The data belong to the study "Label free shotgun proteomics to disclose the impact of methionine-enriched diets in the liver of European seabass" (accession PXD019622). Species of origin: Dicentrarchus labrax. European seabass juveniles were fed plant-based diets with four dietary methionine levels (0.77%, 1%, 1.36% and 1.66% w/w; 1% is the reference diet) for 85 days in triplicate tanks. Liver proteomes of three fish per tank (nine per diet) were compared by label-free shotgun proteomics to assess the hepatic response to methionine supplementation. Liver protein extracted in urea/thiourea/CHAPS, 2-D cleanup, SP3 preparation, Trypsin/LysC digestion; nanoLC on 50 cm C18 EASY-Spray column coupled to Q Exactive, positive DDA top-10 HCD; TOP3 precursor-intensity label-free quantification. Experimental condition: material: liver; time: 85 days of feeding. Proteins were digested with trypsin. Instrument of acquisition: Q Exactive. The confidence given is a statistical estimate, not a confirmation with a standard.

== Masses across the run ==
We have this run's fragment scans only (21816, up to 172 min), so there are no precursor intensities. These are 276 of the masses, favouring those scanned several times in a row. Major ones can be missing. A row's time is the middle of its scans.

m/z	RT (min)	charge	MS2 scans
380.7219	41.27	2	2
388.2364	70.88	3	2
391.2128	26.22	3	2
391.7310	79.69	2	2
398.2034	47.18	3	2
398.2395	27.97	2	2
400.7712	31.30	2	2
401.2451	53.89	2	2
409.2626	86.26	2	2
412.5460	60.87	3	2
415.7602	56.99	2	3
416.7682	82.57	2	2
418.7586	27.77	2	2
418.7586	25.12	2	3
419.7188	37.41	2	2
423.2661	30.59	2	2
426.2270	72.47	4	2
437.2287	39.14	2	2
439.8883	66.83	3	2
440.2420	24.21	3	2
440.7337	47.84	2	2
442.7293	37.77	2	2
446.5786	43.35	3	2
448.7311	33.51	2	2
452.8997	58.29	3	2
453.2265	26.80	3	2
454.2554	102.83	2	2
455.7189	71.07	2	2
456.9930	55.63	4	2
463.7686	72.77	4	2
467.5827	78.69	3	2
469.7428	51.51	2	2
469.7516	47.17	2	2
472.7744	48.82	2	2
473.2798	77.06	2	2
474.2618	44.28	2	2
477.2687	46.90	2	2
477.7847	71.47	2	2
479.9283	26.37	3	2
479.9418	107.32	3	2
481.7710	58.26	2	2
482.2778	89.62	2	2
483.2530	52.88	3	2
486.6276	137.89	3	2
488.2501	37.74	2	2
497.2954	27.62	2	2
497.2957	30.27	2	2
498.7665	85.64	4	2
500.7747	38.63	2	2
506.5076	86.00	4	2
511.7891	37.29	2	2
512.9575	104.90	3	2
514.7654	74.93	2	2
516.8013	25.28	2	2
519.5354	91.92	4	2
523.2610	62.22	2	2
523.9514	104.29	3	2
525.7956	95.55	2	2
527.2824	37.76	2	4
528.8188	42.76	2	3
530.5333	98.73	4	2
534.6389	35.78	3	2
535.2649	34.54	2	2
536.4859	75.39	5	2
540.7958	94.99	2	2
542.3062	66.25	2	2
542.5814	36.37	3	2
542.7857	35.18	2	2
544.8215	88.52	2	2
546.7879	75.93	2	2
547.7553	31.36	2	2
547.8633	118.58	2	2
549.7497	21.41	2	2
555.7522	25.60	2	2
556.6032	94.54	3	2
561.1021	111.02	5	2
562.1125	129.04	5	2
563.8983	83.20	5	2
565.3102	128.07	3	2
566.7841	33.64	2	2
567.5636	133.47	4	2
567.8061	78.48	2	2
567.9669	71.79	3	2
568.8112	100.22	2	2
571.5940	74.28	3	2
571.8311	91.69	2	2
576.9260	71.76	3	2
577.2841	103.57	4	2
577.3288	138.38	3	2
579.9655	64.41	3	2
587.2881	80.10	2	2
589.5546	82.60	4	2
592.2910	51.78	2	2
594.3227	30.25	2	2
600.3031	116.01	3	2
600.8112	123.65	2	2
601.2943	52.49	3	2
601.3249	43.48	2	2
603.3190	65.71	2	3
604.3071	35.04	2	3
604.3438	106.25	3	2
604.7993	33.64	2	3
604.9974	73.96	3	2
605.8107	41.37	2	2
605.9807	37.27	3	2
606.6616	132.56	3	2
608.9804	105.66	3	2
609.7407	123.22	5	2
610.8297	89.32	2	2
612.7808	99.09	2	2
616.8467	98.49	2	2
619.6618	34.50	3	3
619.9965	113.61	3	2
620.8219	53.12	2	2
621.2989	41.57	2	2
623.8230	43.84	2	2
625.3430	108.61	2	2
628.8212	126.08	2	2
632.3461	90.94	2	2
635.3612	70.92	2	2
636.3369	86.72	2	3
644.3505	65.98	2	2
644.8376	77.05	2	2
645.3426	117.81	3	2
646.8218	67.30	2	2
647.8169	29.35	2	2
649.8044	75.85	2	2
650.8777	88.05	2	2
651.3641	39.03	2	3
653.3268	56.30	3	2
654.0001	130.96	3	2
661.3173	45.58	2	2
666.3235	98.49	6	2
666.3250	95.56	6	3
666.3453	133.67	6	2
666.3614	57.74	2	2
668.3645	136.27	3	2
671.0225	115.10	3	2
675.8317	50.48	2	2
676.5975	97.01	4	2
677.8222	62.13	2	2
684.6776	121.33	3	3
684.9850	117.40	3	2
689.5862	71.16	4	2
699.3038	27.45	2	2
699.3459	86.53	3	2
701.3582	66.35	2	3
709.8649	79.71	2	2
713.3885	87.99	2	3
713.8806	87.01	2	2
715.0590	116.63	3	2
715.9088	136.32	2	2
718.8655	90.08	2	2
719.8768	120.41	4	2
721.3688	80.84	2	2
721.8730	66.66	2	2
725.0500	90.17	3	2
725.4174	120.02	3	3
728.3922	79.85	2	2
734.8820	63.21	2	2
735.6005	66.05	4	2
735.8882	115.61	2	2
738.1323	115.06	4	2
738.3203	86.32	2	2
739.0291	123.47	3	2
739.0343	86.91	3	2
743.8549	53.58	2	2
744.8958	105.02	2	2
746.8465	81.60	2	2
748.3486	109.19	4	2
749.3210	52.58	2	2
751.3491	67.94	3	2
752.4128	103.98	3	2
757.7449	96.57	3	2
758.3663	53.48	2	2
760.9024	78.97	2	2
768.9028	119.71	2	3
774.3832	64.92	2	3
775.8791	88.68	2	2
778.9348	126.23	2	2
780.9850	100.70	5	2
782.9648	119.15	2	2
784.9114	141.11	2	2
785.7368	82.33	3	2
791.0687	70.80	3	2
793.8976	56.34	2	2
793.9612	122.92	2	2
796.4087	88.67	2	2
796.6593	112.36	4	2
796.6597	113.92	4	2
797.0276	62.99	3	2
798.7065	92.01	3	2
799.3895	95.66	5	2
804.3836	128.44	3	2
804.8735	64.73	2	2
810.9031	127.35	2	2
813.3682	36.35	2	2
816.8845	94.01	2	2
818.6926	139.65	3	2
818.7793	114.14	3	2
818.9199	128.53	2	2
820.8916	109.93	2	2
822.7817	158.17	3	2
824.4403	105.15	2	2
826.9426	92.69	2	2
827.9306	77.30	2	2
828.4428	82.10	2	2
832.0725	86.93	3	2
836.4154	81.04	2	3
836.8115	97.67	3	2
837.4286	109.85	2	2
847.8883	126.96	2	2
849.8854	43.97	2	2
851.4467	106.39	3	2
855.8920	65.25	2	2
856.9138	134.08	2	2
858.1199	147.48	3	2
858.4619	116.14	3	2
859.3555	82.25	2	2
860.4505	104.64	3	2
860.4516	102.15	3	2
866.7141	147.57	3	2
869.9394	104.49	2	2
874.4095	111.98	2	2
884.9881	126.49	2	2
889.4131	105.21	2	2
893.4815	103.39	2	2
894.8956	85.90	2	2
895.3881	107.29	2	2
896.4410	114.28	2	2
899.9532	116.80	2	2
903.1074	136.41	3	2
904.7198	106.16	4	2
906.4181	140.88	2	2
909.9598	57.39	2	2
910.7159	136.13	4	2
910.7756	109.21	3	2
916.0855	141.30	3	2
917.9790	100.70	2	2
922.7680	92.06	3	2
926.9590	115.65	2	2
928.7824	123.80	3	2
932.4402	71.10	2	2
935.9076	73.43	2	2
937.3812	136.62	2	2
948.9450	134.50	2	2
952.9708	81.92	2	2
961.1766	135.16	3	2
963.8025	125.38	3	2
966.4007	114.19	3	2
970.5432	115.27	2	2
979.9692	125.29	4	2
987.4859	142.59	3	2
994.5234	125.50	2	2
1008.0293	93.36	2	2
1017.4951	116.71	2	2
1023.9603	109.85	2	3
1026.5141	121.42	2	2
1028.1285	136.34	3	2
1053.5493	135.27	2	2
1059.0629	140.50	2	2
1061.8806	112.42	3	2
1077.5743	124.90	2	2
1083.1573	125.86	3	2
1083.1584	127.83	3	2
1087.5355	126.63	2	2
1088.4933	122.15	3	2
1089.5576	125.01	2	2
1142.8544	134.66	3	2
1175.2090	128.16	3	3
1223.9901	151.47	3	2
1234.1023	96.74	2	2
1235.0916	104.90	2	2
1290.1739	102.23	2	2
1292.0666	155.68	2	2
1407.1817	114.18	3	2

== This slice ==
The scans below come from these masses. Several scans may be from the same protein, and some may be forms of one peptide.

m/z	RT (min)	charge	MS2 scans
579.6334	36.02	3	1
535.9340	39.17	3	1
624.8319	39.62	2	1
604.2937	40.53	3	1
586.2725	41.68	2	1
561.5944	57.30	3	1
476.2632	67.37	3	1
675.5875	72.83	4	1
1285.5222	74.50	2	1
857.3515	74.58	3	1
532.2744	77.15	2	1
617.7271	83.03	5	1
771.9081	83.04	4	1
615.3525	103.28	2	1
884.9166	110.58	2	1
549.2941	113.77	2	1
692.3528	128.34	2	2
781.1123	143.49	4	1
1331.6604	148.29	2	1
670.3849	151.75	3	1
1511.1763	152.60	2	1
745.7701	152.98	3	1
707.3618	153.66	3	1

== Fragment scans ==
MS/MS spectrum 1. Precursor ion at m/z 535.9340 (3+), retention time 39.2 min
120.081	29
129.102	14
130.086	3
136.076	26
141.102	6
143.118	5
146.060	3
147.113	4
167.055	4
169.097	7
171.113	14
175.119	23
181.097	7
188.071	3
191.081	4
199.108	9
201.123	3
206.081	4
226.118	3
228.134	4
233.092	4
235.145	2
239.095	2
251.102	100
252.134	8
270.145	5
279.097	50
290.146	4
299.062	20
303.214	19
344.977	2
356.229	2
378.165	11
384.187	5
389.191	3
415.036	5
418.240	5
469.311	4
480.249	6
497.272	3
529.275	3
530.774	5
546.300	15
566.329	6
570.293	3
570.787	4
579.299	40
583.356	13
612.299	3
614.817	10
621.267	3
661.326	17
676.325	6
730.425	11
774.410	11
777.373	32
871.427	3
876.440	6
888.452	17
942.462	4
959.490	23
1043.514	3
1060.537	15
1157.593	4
Fragment assignments:
  175.119 y1
  290.146 y2
  418.240 y3
  546.300 y4
  661.326 y5
  774.410 y6
  888.452 y7
  959.490 y8
  480.249 y8++
  1060.537 y9
  530.774 y9++
  1157.593 y10
  579.299 y10++
  614.817 y11++
  279.097 b2
  378.165 b3
  529.275 y4-NH3
  871.427 y7-NH3
  942.462 y8-NH3
  1043.514 y9-NH3
  570.293 y10-H2O++
  570.787 y10-NH3++
  251.102 a2
  141.102 AP-CO internal
  143.118 VA-CO internal
  169.097 AP internal
  171.113 VA internal
  181.097 PT-H2O internal
  199.108 PT internal
  228.134 NL internal
  252.134 APT-H2O internal
  270.145 APT internal
  384.187 PTAN internal
  497.272 PTANL internal
  612.299 PTANLD internal
  136.076 imm. Y
Peptide call: DYVAPTANLDQKDR (secure, 99%)
Source protein: Staphylococcal nuclease domain-containing protein (snd1, A0A8P4FZI6)
Looks chimeric with: KGVAINFVTEEDKR [z=3] - y2 303.214, b4 356.229, b5 469.311, b6 583.356, y5 676.325, b7 730.425, y6 777.373, y7 876.440

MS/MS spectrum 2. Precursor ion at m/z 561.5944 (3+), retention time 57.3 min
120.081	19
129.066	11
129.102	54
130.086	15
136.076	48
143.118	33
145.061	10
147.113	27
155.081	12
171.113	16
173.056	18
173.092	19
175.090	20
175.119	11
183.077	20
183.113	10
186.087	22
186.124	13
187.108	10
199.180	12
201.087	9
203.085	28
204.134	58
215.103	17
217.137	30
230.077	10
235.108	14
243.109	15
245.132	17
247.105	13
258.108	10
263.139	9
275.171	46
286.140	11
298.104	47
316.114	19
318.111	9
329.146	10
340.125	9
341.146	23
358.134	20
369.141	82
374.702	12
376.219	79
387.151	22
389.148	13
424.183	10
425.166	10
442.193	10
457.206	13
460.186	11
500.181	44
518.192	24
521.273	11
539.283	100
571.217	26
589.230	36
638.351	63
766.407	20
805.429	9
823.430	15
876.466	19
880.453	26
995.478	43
Fragment assignments:
  147.113 y1
  204.134 y2
  275.171 y3
  376.219 y4
  539.283 y5
  638.351 y6
  766.407 y7
  823.430 y8
  880.453 y9
  995.478 y10
  201.087 b2
  316.114 b3
  387.151 b4
  518.192 b5
  589.230 b6
  129.102 y1-H2O
  130.086 y1-NH3
  186.124 y2-H2O
  187.108 y2-NH3
  521.273 y5-H2O
  374.702 y7-H2O++
  183.077 b2-H2O
  298.104 b3-H2O
  369.141 b4-H2O
  500.181 b5-H2O
  571.217 b6-H2O
  173.092 a2
  129.066 AG internal
  143.118 AV-CO internal
  145.061 DG-CO internal
  171.113 AV internal
  173.056 DG internal
  175.090 AM-CO internal
  186.087 GQ internal
  203.085 AM internal
  215.103 VD internal
  230.077 DGG internal
  243.109 GGQ internal
  258.108 ADA internal
  263.139 VY internal
  286.140 AVD internal
  318.111 DAM internal
  329.146 VDGG internal
  358.134 DGGQ internal
  389.148 ADAM internal
  136.076 imm. Y
Peptide call: EADAMAVDGGQVYTAGK (secure, 99%)
Source protein: Serotransferrin (C3TVB1)

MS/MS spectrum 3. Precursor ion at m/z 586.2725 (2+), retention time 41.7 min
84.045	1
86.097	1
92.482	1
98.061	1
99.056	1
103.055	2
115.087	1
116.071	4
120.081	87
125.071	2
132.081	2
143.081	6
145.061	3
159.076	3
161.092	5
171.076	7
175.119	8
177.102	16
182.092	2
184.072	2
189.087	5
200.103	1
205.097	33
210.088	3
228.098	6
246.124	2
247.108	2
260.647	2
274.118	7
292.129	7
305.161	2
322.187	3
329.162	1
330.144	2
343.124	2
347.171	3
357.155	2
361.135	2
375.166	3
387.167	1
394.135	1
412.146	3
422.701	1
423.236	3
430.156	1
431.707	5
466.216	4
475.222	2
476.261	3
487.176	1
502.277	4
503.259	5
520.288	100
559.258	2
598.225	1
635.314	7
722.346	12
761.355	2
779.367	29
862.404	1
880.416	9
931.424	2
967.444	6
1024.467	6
Fragment assignments:
  175.119 y1
  322.187 y2
  423.236 y3
  520.288 y4
  635.314 y5
  722.346 y6
  779.367 y7
  880.416 y8
  967.444 y9
  1024.467 y10
  205.097 b2
  292.129 b3
  305.161 y2-NH3
  502.277 y4-H2O
  503.259 y4-NH3
  761.355 y7-H2O
  862.404 y8-H2O
  431.707 y8-H2O++
  475.222 y9-H2O++
  274.118 b3-H2O
  375.166 b4-H2O
  177.102 a2
  145.061 GS internal
  159.076 TG internal
  161.092 ST-CO internal
  171.076 ST-H2O internal
  189.087 ST internal
  361.135 TGSD internal
  120.081 imm. F
Peptide call: FGSTGSDPTFR (secure, 99%)
Source protein: Serotransferrin (C3TVB1)

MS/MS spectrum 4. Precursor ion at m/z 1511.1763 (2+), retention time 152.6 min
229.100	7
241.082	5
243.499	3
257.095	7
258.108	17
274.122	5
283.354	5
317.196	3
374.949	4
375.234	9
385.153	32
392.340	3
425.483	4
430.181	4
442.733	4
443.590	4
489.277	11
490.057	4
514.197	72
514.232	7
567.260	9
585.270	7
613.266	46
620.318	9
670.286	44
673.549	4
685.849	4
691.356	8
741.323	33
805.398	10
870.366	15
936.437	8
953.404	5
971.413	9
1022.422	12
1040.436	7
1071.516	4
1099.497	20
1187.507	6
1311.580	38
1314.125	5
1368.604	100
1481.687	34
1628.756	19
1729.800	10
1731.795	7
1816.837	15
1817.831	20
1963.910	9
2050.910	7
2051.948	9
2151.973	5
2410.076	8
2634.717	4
Fragment assignments:
  375.234 y3
  489.277 y4
  620.318 y5
  691.356 y6
  805.398 y7
  936.437 y8
  1099.497 y9
  1311.580 y11
  1368.604 y12
  1481.687 y13
  1628.756 y14
  1729.800 y15
  1816.837 y16
  1963.910 y17
  2151.973 y19
  257.095 b2
  385.153 b3
  514.197 b4
  613.266 b5
  670.286 b6
  741.323 b7
  870.366 b8
  971.413 b9
  953.404 b9-H2O
  1040.436 b10-H2O
  1187.507 b11-H2O
  229.100 a2
  585.270 a5
  258.108 QE internal
  1817.831 y16 isotope
Peptide call: C(pyrocam)LQEVGAETSFSTFLGPDYMNAMNSLR (favoured, 75%)
Source protein: Serotransferrin (C3TVB1), if the peptide is right

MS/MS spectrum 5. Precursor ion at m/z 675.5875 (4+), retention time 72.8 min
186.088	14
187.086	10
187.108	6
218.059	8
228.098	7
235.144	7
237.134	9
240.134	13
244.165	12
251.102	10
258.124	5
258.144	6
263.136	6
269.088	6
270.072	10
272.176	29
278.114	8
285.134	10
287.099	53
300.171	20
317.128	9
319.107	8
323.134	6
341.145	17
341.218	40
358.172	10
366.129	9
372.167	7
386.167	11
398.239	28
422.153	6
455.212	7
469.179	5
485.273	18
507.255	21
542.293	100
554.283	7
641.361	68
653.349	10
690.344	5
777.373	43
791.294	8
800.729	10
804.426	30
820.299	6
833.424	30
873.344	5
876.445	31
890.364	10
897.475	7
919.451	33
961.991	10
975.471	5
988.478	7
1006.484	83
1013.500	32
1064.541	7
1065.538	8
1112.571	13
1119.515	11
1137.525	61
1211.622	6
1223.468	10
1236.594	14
Fragment assignments:
  690.344 y5
  777.373 y6
  876.445 y7
  1013.500 y8
  507.255 y8++
  1112.571 y9
  833.424 y14++
  897.475 y15++
  800.729 y20+++
  300.171 b2
  961.991 b16++
  272.176 a2
  372.167 WAN internal
  422.153 YEE internal
  455.212 PVEE internal
  554.283 PVEEV internal
  653.349 PVEEVV internal
Peptide call: IWANYEEKPVEEVVHVSEEKER (probable, 90%)
Source protein: Staphylococcal nuclease domain-containing protein (snd1, A0A8P4FZI6)

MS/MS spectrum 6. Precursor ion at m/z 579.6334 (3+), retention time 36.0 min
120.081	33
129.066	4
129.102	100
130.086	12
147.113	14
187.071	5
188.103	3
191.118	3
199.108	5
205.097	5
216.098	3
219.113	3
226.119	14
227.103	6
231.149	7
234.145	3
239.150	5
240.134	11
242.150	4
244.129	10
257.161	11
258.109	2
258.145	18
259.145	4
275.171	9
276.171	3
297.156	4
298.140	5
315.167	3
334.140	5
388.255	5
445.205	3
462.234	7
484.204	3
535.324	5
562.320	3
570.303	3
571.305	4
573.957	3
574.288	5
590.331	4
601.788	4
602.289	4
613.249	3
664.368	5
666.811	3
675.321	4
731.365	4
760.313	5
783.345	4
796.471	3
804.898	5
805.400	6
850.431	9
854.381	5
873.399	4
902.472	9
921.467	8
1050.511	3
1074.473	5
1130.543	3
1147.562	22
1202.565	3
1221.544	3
Fragment assignments:
  147.113 y1
  275.171 y2
  388.255 y3
  535.324 y4
  664.368 y5
  850.431 y7
  921.467 y8
  1050.511 y9
  1147.562 y10
  574.288 y10++
  731.365 y13++
  804.898 y14++
  276.171 b2
  462.234 b4
  590.331 b5
  1202.565 b11
  601.788 b11++
  675.321 b12++
  129.102 y1-H2O
  130.086 y1-NH3
  257.161 y2-H2O
  258.145 y2-NH3
  1130.543 y10-NH3
  259.145 b2-NH3
  445.205 b4-NH3
  666.811 b12-NH3++
  573.957 parent-NH3+++
  129.066 AG internal
  187.071 AD internal
  191.118 FA-CO internal
  199.108 PE-CO internal
  219.113 FA internal
  227.103 PE internal
  242.150 IQ internal
  244.129 DK internal
  258.109 EAG internal
  298.140 PEA internal
  315.167 ADK internal
  334.140 FAD internal
  484.204 PEAGE internal
  613.249 PEAGEE internal
  120.081 imm. F
  602.289 b11++ isotope
  805.400 y14++ isotope
Peptide call: KFADKPEAGEEFIQK (secure, 99%)
Source protein: Hydroxyacyl-coenzyme A dehydrogenase, mitochondrial (hadh, A0A8C4ENF5)

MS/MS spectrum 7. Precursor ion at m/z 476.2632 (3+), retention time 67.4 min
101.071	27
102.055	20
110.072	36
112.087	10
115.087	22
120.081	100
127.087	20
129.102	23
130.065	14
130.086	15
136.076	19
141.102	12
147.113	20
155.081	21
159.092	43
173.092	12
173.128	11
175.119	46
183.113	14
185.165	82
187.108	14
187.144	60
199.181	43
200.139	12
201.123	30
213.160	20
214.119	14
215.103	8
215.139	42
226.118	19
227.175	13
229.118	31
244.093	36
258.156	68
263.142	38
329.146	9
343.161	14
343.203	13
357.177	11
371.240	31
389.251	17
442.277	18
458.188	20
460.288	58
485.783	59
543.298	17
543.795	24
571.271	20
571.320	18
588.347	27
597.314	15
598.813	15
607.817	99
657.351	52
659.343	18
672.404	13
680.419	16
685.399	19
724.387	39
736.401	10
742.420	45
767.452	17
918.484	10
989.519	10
Fragment assignments:
  175.119 y1
  371.240 y3
  485.783 y8++
  543.298 y9++
  607.817 y10++
  657.351 y11++
  213.160 b2
  680.419 y6-NH3
  767.452 y7-NH3
  598.813 y10-H2O++
  185.165 a2
  102.055 imm. E
  112.087 imm. R-NH3
  159.092 imm. W
Peptide call: IVEDWSGLRPVR (probable, 95%)
Source protein: D-amino-acid oxidase (LOC127376283, A0A8P4K1V8)
Looks chimeric with: IDVNEIGPQALTR [z=3] - b2 229.118, y3 389.251, y4 460.288, b5 571.271, y5 588.347, y6 685.399, y7 742.420

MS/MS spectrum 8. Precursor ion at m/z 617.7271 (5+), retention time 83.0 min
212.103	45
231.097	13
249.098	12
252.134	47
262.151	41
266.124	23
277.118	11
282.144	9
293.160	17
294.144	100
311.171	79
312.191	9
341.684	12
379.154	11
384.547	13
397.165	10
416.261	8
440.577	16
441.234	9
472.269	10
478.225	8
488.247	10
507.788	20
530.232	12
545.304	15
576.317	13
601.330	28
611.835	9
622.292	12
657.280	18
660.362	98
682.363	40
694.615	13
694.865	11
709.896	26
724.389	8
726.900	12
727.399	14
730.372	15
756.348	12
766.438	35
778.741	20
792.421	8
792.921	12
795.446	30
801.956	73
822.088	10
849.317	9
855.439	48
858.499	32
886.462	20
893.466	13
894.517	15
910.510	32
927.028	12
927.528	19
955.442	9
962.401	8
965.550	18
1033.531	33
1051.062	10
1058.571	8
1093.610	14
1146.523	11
Fragment assignments:
  262.151 y2
  488.247 y4
  472.269 y8++
  507.788 y9++
  576.317 y10++
  384.547 y10+++
  611.835 y11++
  660.362 y12++
  440.577 y12+++
  709.896 y13++
  766.438 y14++
  801.956 y15++
  858.499 y16++
  927.028 y17++
  724.389 y20+++
  778.741 y21+++
  855.439 y23+++
  212.103 b2
  311.171 b3
  293.160 b3-H2O
  294.144 b3-NH3
  231.097 TE internal
  312.191 PIT internal
  441.234 PITE internal
  927.528 y17++ isotope
Peptide call: NPVPITEYASC(cam)HLALVPAHAVVTRPESR (secure, 99%)
Source protein: Serotransferrin (C3TVB1)

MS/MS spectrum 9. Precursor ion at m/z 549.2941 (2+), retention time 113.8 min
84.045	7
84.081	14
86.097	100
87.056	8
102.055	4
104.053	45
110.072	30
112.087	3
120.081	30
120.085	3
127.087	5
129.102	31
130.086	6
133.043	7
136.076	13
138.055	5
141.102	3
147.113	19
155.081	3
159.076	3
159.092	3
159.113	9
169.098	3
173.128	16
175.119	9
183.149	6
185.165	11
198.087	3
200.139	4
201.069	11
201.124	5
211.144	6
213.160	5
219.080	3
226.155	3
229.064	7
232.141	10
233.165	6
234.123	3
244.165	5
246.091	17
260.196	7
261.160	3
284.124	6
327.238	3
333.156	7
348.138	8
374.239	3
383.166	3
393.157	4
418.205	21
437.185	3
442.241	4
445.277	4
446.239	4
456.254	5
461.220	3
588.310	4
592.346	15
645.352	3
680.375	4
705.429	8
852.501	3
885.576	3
Fragment assignments:
  147.113 y1
  260.196 y2
  374.239 y3
  445.277 y4
  592.346 y5
  705.429 y6
  852.501 y7
  246.091 b2
  393.157 b3
  129.102 y1-H2O
  130.086 y1-NH3
  229.064 b2-NH3
  233.165 FL-CO internal
  261.160 FL internal
  333.156 FAN internal
  446.239 LFAN internal
  84.081 imm. K-NH3
  86.097 imm. L/I
  87.056 imm. N
  104.053 imm. M
  120.081 imm. F
Peptide call: MNFLFANLK (secure, 99%)
Source protein: TBC1 domain family member 9B (LOC127374467, A0A8P4KN37)

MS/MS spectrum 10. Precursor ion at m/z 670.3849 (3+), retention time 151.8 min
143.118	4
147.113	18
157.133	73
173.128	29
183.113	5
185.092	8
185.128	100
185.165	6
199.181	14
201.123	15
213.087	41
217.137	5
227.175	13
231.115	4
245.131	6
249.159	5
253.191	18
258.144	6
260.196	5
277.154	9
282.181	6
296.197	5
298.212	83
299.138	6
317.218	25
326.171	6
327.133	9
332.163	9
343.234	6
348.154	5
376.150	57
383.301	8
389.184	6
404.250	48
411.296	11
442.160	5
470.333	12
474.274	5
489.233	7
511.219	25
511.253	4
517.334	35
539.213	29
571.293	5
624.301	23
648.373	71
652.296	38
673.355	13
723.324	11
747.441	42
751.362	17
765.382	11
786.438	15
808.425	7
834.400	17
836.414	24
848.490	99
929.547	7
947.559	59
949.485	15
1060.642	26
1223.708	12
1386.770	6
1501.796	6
Fragment assignments:
  147.113 y1
  260.196 y2
  317.218 y3
  404.250 y4
  517.334 y5
  648.373 y6
  747.441 y7
  848.490 y8
  947.559 y9
  1060.642 y10
  1223.708 y11
  1386.770 y12
  1501.796 y13
  185.128 b2
  298.212 b3
  411.296 b4
  786.438 b7
  929.547 y9-H2O
  157.133 a2
  383.301 a4
  173.128 VT-CO internal
  183.113 VT-H2O internal
  185.092 PD-CO internal
  199.181 LL-CO internal
  201.123 VT internal
  213.087 PD internal
  217.137 ML-CO internal
  227.175 LL internal
  231.115 VM internal
  245.131 ML internal
  249.159 YL-CO internal
  258.144 LSG internal
  277.154 YL internal
  299.138 YY-CO internal
  326.171 LPD internal
  327.133 YY internal
  332.163 TVM internal
  376.150 PDY internal
  389.184 MLSG internal
  442.160 DYY internal
  489.233 LPDY internal
  539.213 PDYY internal
  652.296 PDYYL internal
  751.362 PDYYLV internal
Peptide call: ALLLPDYYLVTVMLSGIK (secure, 99%)
Source protein: Staphylococcal nuclease domain-containing protein (snd1, A0A8P4FZI6)

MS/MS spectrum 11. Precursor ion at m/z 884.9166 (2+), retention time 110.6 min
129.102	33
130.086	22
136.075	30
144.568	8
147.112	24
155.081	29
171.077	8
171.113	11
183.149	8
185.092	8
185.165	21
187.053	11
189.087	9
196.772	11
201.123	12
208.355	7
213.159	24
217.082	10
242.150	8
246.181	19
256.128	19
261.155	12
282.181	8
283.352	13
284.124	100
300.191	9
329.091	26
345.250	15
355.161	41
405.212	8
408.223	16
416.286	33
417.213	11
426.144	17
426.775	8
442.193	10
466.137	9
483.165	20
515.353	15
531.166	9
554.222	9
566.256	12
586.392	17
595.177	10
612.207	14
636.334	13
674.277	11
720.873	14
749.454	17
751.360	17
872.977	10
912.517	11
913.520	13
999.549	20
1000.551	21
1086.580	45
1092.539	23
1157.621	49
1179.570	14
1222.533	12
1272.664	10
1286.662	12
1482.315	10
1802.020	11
Fragment assignments:
  147.112 y1
  246.181 y2
  345.250 y3
  416.286 y4
  515.353 y5
  586.392 y6
  749.454 y7
  912.517 y8
  999.549 y9
  1086.580 y10
  1157.621 y11
  1286.662 y12
  720.873 y14++
  329.091 b3
  426.144 b4
  483.165 b5
  612.207 b6
  129.102 y1-H2O
  130.086 y1-NH3
  466.137 b5-NH3
  595.177 b6-NH3
  242.150 AVA internal
  284.124 PGE internal
  355.161 PGEA internal
  405.212 YAVA internal
  442.193 PGEAS internal
  136.075 imm. Y
  1000.551 y9 isotope
Peptide call: C(cam)AN(-nh3)PGEASSYYAVAVVK (favoured, 75%)
Source protein: Serotransferrin (C3TVB1), if the peptide is right

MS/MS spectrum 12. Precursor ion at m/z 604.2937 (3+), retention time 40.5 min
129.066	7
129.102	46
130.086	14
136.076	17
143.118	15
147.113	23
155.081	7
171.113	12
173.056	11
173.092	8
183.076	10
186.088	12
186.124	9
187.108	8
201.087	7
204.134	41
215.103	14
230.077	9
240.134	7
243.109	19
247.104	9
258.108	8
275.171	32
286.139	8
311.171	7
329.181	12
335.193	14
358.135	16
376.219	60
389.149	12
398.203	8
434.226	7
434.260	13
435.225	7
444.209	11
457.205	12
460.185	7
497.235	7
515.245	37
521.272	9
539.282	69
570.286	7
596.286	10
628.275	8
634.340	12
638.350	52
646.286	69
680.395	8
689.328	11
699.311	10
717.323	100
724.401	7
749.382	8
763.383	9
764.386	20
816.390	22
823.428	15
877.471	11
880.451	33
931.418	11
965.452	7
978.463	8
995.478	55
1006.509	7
Against scan 2, this peptide measures about 128.10 Da heavier. The peaks in common include scan 2's y2, y3, y4, y5, y6, y8, y9 and y10. Shifted by that mass: scan 2's b2 to 329.181 (b3 here), b3 to 444.209 (b4 here), b4 to 515.245 (b5 here), b5 to 646.286 (b6 here), b6 to 717.323 (b7 here).
Fragment assignments:
  147.113 y1
  204.134 y2
  275.171 y3
  376.219 y4
  539.282 y5
  638.350 y6
  823.428 y8
  880.451 y9
  995.478 y10
  329.181 b3
  444.209 b4
  515.245 b5
  646.286 b6
  717.323 b7
  816.390 b8
  931.418 b9
  129.102 y1-H2O
  130.086 y1-NH3
  186.124 y2-H2O
  187.108 y2-NH3
  521.272 y5-H2O
  749.382 y7-NH3
  240.134 b2-H2O
  311.171 b3-H2O
  497.235 b5-H2O
  628.275 b6-H2O
  699.311 b7-H2O
  457.205 b9-H2O++
  689.328 a7
  129.066 AG internal
  143.118 AV-CO internal
  155.081 TA-H2O internal
  171.113 AV internal
  173.056 DG internal
  173.092 TA internal
  183.076 EA-H2O internal
  186.088 GQ internal
  201.087 EA internal
  215.103 VD internal
  230.077 DGG internal
  243.109 GGQ internal
  258.108 ADA internal
  286.139 AVD internal
  358.135 DGGQ internal
  389.149 ADAM internal
  435.225 VYTA internal
  136.076 imm. Y
Peptide call: KEADAMAVDGGQVYTAGK (secure, 99%)
Source protein: Serotransferrin (C3TVB1)

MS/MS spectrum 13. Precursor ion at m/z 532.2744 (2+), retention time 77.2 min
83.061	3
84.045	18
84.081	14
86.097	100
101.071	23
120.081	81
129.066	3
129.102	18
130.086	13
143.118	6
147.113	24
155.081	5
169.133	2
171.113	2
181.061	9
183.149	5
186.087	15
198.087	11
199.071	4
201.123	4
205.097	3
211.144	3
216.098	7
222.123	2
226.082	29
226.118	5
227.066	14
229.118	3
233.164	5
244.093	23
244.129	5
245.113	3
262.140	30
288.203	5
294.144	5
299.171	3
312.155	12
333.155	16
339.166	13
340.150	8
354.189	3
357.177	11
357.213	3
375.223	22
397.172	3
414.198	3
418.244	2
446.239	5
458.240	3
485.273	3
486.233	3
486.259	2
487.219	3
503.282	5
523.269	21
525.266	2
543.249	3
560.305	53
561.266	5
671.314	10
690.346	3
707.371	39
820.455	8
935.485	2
Fragment assignments:
  147.113 y1
  262.140 y2
  375.223 y3
  503.282 y4
  560.305 y5
  707.371 y6
  354.189 y6++
  820.455 y7
  935.485 y8
  244.093 b2
  357.177 b3
  561.266 b5
  129.102 y1-H2O
  130.086 y1-NH3
  244.129 y2-H2O
  245.113 y2-NH3
  357.213 y3-H2O
  485.273 y4-H2O
  486.259 y4-NH3
  690.346 y6-NH3
  226.082 b2-H2O
  227.066 b2-NH3
  339.166 b3-H2O
  340.150 b3-NH3
  486.233 b4-H2O
  487.219 b4-NH3
  671.314 b6-H2O
  101.071 a1
  216.098 a2
  523.269 parent-H2O++
  186.087 GQ internal
  201.123 DI-CO internal
  205.097 FG internal
  229.118 DI internal
  299.171 GQL internal
  333.155 FGQ internal
  414.198 GQLD internal
  446.239 IFGQ internal
  84.045 imm. Q-NH3
  84.081 imm. K-NH3
  86.097 imm. L/I
  120.081 imm. F
Peptide call: QDIFGQLDK (secure, 99%)
Source protein: Hydroxyacyl-coenzyme A dehydrogenase, mitochondrial (hadh, A0A8C4ENF5)

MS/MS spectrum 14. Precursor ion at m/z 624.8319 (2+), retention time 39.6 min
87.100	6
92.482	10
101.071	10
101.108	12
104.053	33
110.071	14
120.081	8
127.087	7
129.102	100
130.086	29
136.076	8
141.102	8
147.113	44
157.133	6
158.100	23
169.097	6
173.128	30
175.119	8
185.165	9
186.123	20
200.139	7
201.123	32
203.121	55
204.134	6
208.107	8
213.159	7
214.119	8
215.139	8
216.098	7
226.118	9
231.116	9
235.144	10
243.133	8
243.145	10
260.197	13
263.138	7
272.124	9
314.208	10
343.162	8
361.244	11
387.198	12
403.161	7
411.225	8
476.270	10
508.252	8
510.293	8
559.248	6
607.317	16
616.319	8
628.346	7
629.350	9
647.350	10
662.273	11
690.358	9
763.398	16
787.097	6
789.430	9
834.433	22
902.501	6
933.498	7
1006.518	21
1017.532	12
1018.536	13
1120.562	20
Fragment assignments:
  147.113 y1
  260.197 y2
  361.244 y3
  476.270 y4
  763.398 y6
  1006.518 y9
  1120.562 y10
  243.145 b2
  387.198 b4
  129.102 y1-H2O
  130.086 y1-NH3
  226.118 b2-NH3
  101.108 a1
  616.319 parent-NH3++
  403.161 TWD internal
Peptide call: KNSGVTWDTLK (secure, 99%)
Source protein: Serotransferrin (C3TVB1)

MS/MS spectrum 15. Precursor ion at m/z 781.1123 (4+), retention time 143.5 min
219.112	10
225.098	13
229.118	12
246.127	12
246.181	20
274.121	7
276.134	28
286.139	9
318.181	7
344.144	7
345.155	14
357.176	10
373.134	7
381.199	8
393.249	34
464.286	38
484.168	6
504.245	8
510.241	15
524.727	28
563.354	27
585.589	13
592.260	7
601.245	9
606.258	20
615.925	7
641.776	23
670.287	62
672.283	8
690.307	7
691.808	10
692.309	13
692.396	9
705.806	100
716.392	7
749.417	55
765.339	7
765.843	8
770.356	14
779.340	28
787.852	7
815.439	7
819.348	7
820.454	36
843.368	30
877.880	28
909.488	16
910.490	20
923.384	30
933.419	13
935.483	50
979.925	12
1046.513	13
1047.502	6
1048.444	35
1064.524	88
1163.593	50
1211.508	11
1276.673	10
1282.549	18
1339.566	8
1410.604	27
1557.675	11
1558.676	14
Fragment assignments:
  246.181 y2
  393.249 y3
  464.286 y4
  563.354 y5
  692.396 y6
  749.417 y7
  820.454 y8
  935.483 y9
  1064.524 y10
  1163.593 y11
  1276.673 y12
  225.098 b2
  381.199 b3
  510.241 b4
  770.356 b6
  933.419 b7
  1048.444 b8
  524.727 b8++
  1211.508 b9
  606.258 b9++
  1282.549 b10
  641.776 b10++
  1339.566 b11
  670.287 b11++
  1410.604 b12
  705.806 b12++
  1557.675 b13
  779.340 b13++
  843.368 b14++
  923.384 b15++
  615.925 b15+++
  979.925 b16++
  1046.513 y10-H2O
  1047.502 y10-NH3
  219.112 AF internal
  229.118 VE internal
  246.127 C(cam)L-CO internal
  274.121 C(cam)L internal
  276.134 FQ internal
  286.139 GEV internal
  318.181 VAF internal
  344.144 VED internal
  357.176 AGEV internal
  373.134 EDAG internal
  1558.676 b13 isotope
Peptide call: SHREPYYDYAGAFQC(cam)LVEDAGEVAFVK (secure, 99%)
Source protein: Serotransferrin (C3TVB1)

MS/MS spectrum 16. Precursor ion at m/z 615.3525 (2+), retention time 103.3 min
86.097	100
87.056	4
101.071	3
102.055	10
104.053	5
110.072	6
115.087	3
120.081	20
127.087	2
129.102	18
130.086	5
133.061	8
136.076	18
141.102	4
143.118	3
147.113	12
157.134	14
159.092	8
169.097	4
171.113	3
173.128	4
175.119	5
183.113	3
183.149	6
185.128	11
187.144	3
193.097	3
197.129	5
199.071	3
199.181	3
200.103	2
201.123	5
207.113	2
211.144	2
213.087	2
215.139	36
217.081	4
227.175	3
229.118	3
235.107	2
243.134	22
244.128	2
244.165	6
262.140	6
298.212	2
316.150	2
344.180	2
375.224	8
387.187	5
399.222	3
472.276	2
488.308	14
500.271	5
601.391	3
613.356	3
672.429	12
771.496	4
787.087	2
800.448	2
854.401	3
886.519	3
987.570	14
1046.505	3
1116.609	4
Fragment assignments:
  147.113 y1
  262.140 y2
  375.224 y3
  488.308 y4
  601.391 y5
  672.429 y6
  771.496 y7
  886.519 y8
  987.570 y9
  1116.609 y10
  243.134 b2
  344.180 b3
  129.102 y1-H2O
  130.086 y1-NH3
  244.128 y2-H2O
  215.139 a2
  143.118 VA-CO internal
  157.134 AI-CO internal
  171.113 VA internal
  185.128 AI internal
  199.071 TD-H2O internal
  199.181 IL-CO internal
  201.123 LD-CO internal
  217.081 TD internal
  227.175 IL internal
  229.118 LD internal
  298.212 AIL internal
  316.150 TDV internal
  387.187 TDVA internal
  399.222 DVAI internal
  86.097 imm. L/I
  102.055 imm. E
Peptide call: LETDVAILLDK (secure, 99%)
Source protein: Phosphopantothenate--cysteine ligase (ppcs, A0A8C4DIH2)

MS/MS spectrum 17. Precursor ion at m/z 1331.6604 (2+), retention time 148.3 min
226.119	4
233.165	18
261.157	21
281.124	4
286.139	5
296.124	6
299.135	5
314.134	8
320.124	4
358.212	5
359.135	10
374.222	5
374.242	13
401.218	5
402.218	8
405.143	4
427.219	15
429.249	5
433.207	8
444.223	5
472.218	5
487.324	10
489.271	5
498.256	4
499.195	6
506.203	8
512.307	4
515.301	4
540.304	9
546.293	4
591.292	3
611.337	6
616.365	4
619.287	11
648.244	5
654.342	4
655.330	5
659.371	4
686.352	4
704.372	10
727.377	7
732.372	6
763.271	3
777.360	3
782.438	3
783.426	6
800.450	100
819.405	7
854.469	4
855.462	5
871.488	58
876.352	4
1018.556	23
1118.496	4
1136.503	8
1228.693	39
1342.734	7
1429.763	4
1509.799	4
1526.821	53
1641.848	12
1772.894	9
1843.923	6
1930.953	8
Fragment assignments:
  487.324 y4
  616.365 y5
  800.450 y7
  871.488 y8
  1018.556 y9
  1228.693 y11
  1342.734 y12
  1429.763 y13
  1526.821 y14
  1641.848 y15
  1772.894 y16
  1843.923 y17
  1930.953 y18
  261.157 b2
  374.242 b3
  489.271 b4
  546.293 b5
  732.372 b6
  819.405 b7
  1136.503 b10
  782.438 y7-H2O
  783.426 y7-NH3
  854.469 y8-NH3
  1509.799 y14-NH3
  1118.496 b10-H2O
  233.165 a2
  704.372 a6
  281.124 PSN-H2O internal
  286.139 IDG internal
  296.124 PSE-H2O internal
  299.135 PSN internal
  314.134 PSE internal
  358.212 PLF internal
  359.135 DGW internal
  405.143 SAMD internal
  427.219 PSEL internal
  429.249 PLFA internal
  472.218 IDGW internal
  540.304 PSELL internal
  654.342 PSELLN internal
Peptide call: FIIDGWSAMDPSNPLFAPSELLNK (secure, 99%)
Source protein: Hydroxyacyl-coenzyme A dehydrogenase, mitochondrial (hadh, A0A8C4ENF5)

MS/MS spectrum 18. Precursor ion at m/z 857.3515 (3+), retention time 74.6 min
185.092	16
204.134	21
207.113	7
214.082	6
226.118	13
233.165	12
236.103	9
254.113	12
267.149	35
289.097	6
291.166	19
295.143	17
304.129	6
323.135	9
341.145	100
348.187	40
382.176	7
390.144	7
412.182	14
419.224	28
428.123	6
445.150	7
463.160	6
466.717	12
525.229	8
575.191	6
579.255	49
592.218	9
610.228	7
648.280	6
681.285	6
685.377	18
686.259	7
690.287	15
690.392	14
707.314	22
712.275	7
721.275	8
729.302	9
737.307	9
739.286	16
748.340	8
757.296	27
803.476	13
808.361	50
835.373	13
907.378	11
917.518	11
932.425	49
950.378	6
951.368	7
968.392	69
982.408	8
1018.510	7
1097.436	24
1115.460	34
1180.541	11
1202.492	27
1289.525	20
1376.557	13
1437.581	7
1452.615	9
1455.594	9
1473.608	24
Fragment assignments:
  204.134 y2
  291.166 y3
  348.187 y4
  419.224 y5
  579.255 y6
  707.314 y7
  808.361 y8
  968.392 y9
  1115.460 y10
  1202.492 y11
  1289.525 y12
  1376.557 y13
  1473.608 y14
  737.307 y14++
  907.378 y18++
  295.143 b2
  382.176 b3
  686.259 b6
  757.296 b7
  982.408 b10
  1097.436 b11
  1455.594 b15
  690.287 y7-NH3
  950.378 y9-H2O
  951.368 y9-NH3
  739.286 b7-H2O
  1437.581 b15-H2O
  267.149 a2
  729.302 a7
  185.092 PS internal
  226.118 APG internal
  289.097 QC(cam) internal
  341.145 PGAD internal
  390.144 C(cam)TQ internal
  525.229 PGADPS internal
Peptide call: FFSSGC(cam)APGADPSSSFC(cam)TQC(cam)AGSGK (secure, 99%)
Source protein: Serotransferrin (C3TVB1)

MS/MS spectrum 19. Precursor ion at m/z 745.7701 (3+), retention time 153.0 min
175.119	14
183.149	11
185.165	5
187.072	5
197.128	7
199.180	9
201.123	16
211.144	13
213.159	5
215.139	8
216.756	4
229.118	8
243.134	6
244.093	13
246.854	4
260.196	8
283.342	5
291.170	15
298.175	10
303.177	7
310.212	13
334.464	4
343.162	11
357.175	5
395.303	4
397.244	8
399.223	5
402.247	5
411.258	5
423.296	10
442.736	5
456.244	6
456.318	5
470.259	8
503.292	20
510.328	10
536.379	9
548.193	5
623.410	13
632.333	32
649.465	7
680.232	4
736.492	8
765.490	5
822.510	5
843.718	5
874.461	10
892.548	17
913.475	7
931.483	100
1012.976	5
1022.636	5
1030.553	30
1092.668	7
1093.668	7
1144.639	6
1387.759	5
Fragment assignments:
  175.119 y1
  303.177 y2
  402.247 y3
  503.292 y4
  632.333 y5
  874.461 y7
  931.483 y8
  1030.553 y9
  201.123 b2
  298.175 b3
  411.258 b4
  510.328 b5
  623.410 b6
  736.492 b7
  1092.668 b11
  913.475 y8-H2O
  183.149 PL-CO internal
  185.165 LV-CO internal
  187.072 GE internal
  211.144 PL internal
  213.159 LV internal
  215.139 EL-CO internal
  229.118 LD internal
  243.134 EL internal
  244.093 DGA internal
  310.212 PLV internal
  357.175 LDGA internal
  397.244 SPLV internal
  399.223 LLDG internal
  423.296 PLVL internal
  536.379 PLVLL internal
  649.465 PLVLLL internal
  1093.668 b11 isotope
Peptide call: LSPLVLLLDGALVGELETVQR (secure, 99%)
Source protein: Protein phosphatase 1, regulatory subunit 13 like (ppp1r13l, A0A8C4DY29)

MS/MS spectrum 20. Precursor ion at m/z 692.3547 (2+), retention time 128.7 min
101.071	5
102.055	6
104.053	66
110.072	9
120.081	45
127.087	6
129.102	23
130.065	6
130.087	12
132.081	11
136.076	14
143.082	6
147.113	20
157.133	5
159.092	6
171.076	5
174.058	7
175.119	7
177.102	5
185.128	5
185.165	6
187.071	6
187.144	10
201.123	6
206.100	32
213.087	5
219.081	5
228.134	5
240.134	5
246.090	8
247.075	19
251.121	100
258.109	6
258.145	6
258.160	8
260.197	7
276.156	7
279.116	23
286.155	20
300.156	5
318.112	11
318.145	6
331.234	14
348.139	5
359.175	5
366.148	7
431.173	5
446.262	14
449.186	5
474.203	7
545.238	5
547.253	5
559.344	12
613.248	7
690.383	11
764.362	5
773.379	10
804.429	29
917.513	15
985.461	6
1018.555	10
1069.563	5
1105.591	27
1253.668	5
Fragment assignments:
  147.113 y1
  260.197 y2
  331.234 y3
  446.262 y4
  559.344 y5
  690.383 y6
  804.429 y7
  917.513 y8
  1018.555 y9
  1105.591 y10
  279.116 b2
  366.148 b3
  129.102 y1-H2O
  130.087 y1-NH3
  348.139 b3-H2O
  449.186 b4-H2O
  251.121 a2
  157.133 AL-CO internal
  185.128 AL internal
  187.071 DA internal
  228.134 IN internal
  246.090 NM internal
  300.156 LDA internal
  359.175 INM internal
  474.203 NMLD internal
  104.053 imm. M
  120.081 imm. F
Peptide call: MFSTINMLDALK (secure, 99%)
Source protein: Phosphopantothenate--cysteine ligase (ppcs, A0A8C4DIH2)

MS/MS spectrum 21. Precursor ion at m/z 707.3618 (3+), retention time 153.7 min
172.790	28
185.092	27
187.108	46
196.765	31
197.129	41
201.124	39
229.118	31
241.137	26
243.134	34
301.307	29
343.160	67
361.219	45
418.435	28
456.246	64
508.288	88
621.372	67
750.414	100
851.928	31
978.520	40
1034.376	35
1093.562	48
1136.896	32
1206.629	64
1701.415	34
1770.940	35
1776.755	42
Fragment assignments:
  361.219 y3
  508.288 y4
  621.372 y5
  750.414 y6
  978.520 y8
  1093.562 y9
  1206.629 y10
  343.160 b3
  456.246 b4
  187.108 a2
  201.124 LD-CO internal
  229.118 LD internal
  243.134 IE internal
Peptide call: DVQILNC(cam)ALDDIEIFVSR (secure, 99%)
Source protein: Epidermal growth factor receptor kinase substrate 8-like protein 2 (A0A8C4GPM3)

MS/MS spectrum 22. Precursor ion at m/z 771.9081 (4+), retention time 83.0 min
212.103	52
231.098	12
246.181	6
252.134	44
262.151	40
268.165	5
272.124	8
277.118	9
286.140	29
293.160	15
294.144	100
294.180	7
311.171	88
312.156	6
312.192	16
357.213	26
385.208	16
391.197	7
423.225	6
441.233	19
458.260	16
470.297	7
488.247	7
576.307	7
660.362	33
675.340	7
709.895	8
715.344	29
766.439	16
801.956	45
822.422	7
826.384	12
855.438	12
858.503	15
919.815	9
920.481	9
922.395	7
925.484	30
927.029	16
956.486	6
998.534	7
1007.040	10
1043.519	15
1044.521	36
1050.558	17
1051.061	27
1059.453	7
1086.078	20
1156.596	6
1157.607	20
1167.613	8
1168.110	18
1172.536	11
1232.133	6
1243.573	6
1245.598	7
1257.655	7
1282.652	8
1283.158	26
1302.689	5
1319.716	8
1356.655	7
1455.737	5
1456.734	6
The same neutral mass as scan 8, at another charge and at about the same time. The peaks in common include that scan's y4, y12++, y13++, y14++, y15++, y16++, y17++ and y23+++.
Fragment assignments:
  262.151 y2
  391.197 y3
  488.247 y4
  1319.716 y12
  660.362 y12++
  709.895 y13++
  766.439 y14++
  801.956 y15++
  858.503 y16++
  927.029 y17++
  1007.040 y18++
  1050.558 y19++
  1086.078 y20++
  1167.613 y21++
  1232.133 y22++
  1282.652 y23++
  855.438 y23+++
  925.484 y25+++
  212.103 b2
  311.171 b3
  1455.737 b27++
  1302.689 y12-NH3
  998.534 y18-NH3++
  293.160 b3-H2O
  294.144 b3-NH3
  231.098 TE internal
  268.165 VPA internal
  294.180 PVP internal
  312.192 PIT internal
  441.233 PITE internal
  1051.061 y19++ isotope
  1168.110 y21++ isotope
Peptide call: NPVPITEYASC(cam)HLALVPAHAVVTRPESR (secure, 99%)
Source protein: Serotransferrin (C3TVB1)

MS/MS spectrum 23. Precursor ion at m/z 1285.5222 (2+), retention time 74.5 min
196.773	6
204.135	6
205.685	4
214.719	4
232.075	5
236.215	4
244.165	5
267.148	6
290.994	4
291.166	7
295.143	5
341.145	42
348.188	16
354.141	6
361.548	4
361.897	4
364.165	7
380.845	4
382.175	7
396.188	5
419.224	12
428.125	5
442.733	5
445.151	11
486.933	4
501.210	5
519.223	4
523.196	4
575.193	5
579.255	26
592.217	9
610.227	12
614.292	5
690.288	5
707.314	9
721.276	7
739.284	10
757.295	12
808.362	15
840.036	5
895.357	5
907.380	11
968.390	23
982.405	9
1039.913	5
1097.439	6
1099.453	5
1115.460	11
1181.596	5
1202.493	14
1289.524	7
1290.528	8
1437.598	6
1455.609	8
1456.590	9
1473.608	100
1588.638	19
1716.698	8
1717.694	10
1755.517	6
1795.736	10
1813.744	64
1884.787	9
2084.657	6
The same neutral mass as scan 18, at another charge and at about the same time. Recurring here: that scan's y7, y8, y9, y10, y11, y12, y14 and y18++.
Fragment assignments:
  204.135 y2
  291.166 y3
  348.188 y4
  419.224 y5
  579.255 y6
  707.314 y7
  808.362 y8
  968.390 y9
  1115.460 y10
  1202.493 y11
  1289.524 y12
  1473.608 y14
  1588.638 y15
  1716.698 y17
  1813.744 y18
  907.380 y18++
  1884.787 y19
  295.143 b2
  382.175 b3
  757.295 b7
  982.405 b10
  1097.439 b11
  690.288 y7-NH3
  1456.590 y14-NH3
  1795.736 y18-H2O
  364.165 b3-H2O
  739.284 b7-H2O
  267.148 a2
  232.075 C(cam)A internal
  341.145 PGAD internal
  1290.528 y12 isotope
  1717.694 y17 isotope
Peptide call: FFSSGC(cam)APGADPSSSFC(cam)TQC(cam)AGSGK (secure, 99%)
Source protein: Serotransferrin (C3TVB1)

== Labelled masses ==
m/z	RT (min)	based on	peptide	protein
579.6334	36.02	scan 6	KFADKPEAGEEFIQK	hadh
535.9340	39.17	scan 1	DYVAPTANLDQKDR	snd1
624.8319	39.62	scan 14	KNSGVTWDTLK	Serotransferrin (C3TVB1)
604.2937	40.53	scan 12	KEADAMAVDGGQVYTAGK	Serotransferrin (C3TVB1)
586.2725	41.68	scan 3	FGSTGSDPTFR	Serotransferrin (C3TVB1)
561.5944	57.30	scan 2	EADAMAVDGGQVYTAGK	Serotransferrin (C3TVB1)
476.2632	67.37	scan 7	IVEDWSGLRPVR	D-amino-acid oxidase (A0A8P4K1V8)
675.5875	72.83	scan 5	IWANYEEKPVEEVVHVSEEKER	snd1
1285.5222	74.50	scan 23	FFSSGC(cam)APGADPSSSFC(cam)TQC(cam)AGSGK	Serotransferrin (C3TVB1)
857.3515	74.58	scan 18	FFSSGC(cam)APGADPSSSFC(cam)TQC(cam)AGSGK	Serotransferrin (C3TVB1)
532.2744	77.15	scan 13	QDIFGQLDK	hadh
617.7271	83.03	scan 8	NPVPITEYASC(cam)HLALVPAHAVVTRPESR	Serotransferrin (C3TVB1)
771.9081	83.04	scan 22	NPVPITEYASC(cam)HLALVPAHAVVTRPESR	Serotransferrin (C3TVB1)
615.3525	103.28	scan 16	LETDVAILLDK	ppcs
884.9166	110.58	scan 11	C(cam)AN(-nh3)PGEASSYYAVAVVK (uncertain)	Serotransferrin (C3TVB1), if the peptide is right
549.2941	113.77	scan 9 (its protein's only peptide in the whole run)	MNFLFANLK	TBC1 domain family member 9B (A0A8P4KN37) (rests on one peptide)
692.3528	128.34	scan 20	MFSTINMLDALK	ppcs
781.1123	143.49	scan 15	SHREPYYDYAGAFQC(cam)LVEDAGEVAFVK	Serotransferrin (C3TVB1)
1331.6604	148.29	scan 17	FIIDGWSAMDPSNPLFAPSELLNK	hadh
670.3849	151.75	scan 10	ALLLPDYYLVTVMLSGIK	snd1
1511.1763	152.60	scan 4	C(pyrocam)LQEVGAETSFSTFLGPDYMNAMNSLR (uncertain)	Serotransferrin (C3TVB1), if the peptide is right
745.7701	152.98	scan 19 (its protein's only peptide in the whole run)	LSPLVLLLDGALVGELETVQR	ppp1r13l (rests on one peptide)
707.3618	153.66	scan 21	DVQILNC(cam)ALDDIEIFVSR	Epidermal growth factor receptor kinase substrate 8-like protein 2 (A0A8C4GPM3)

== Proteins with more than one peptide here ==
- Scans 1, 5 and 10: 3 peptides of Staphylococcal nuclease domain-containing protein (snd1, A0A8P4FZI6). These scans cover residues 210-227, 328-341 and 658-679 of its 911 residues.
- Scans 2, 3, 8, 12, 14, 15, 18, 22 and 23: 7 peptides of Serotransferrin (C3TVB1). These scans cover residues 193-219, 387-404, 437-447, 481-505, 574-601 and 615-625 of its 691 residues. Scans 4 and 11 may belong here too.
- Scans 6, 13 and 17: 3 peptides of Hydroxyacyl-coenzyme A dehydrogenase, mitochondrial (hadh, A0A8C4ENF5). These scans cover residues 76-90, 123-131 and 267-290 of its 314 residues.
- Scans 16 and 20: 2 peptides of Phosphopantothenate--cysteine ligase (ppcs, A0A8C4DIH2). These scans cover residues 104-115 and 243-253 of its 323 residues.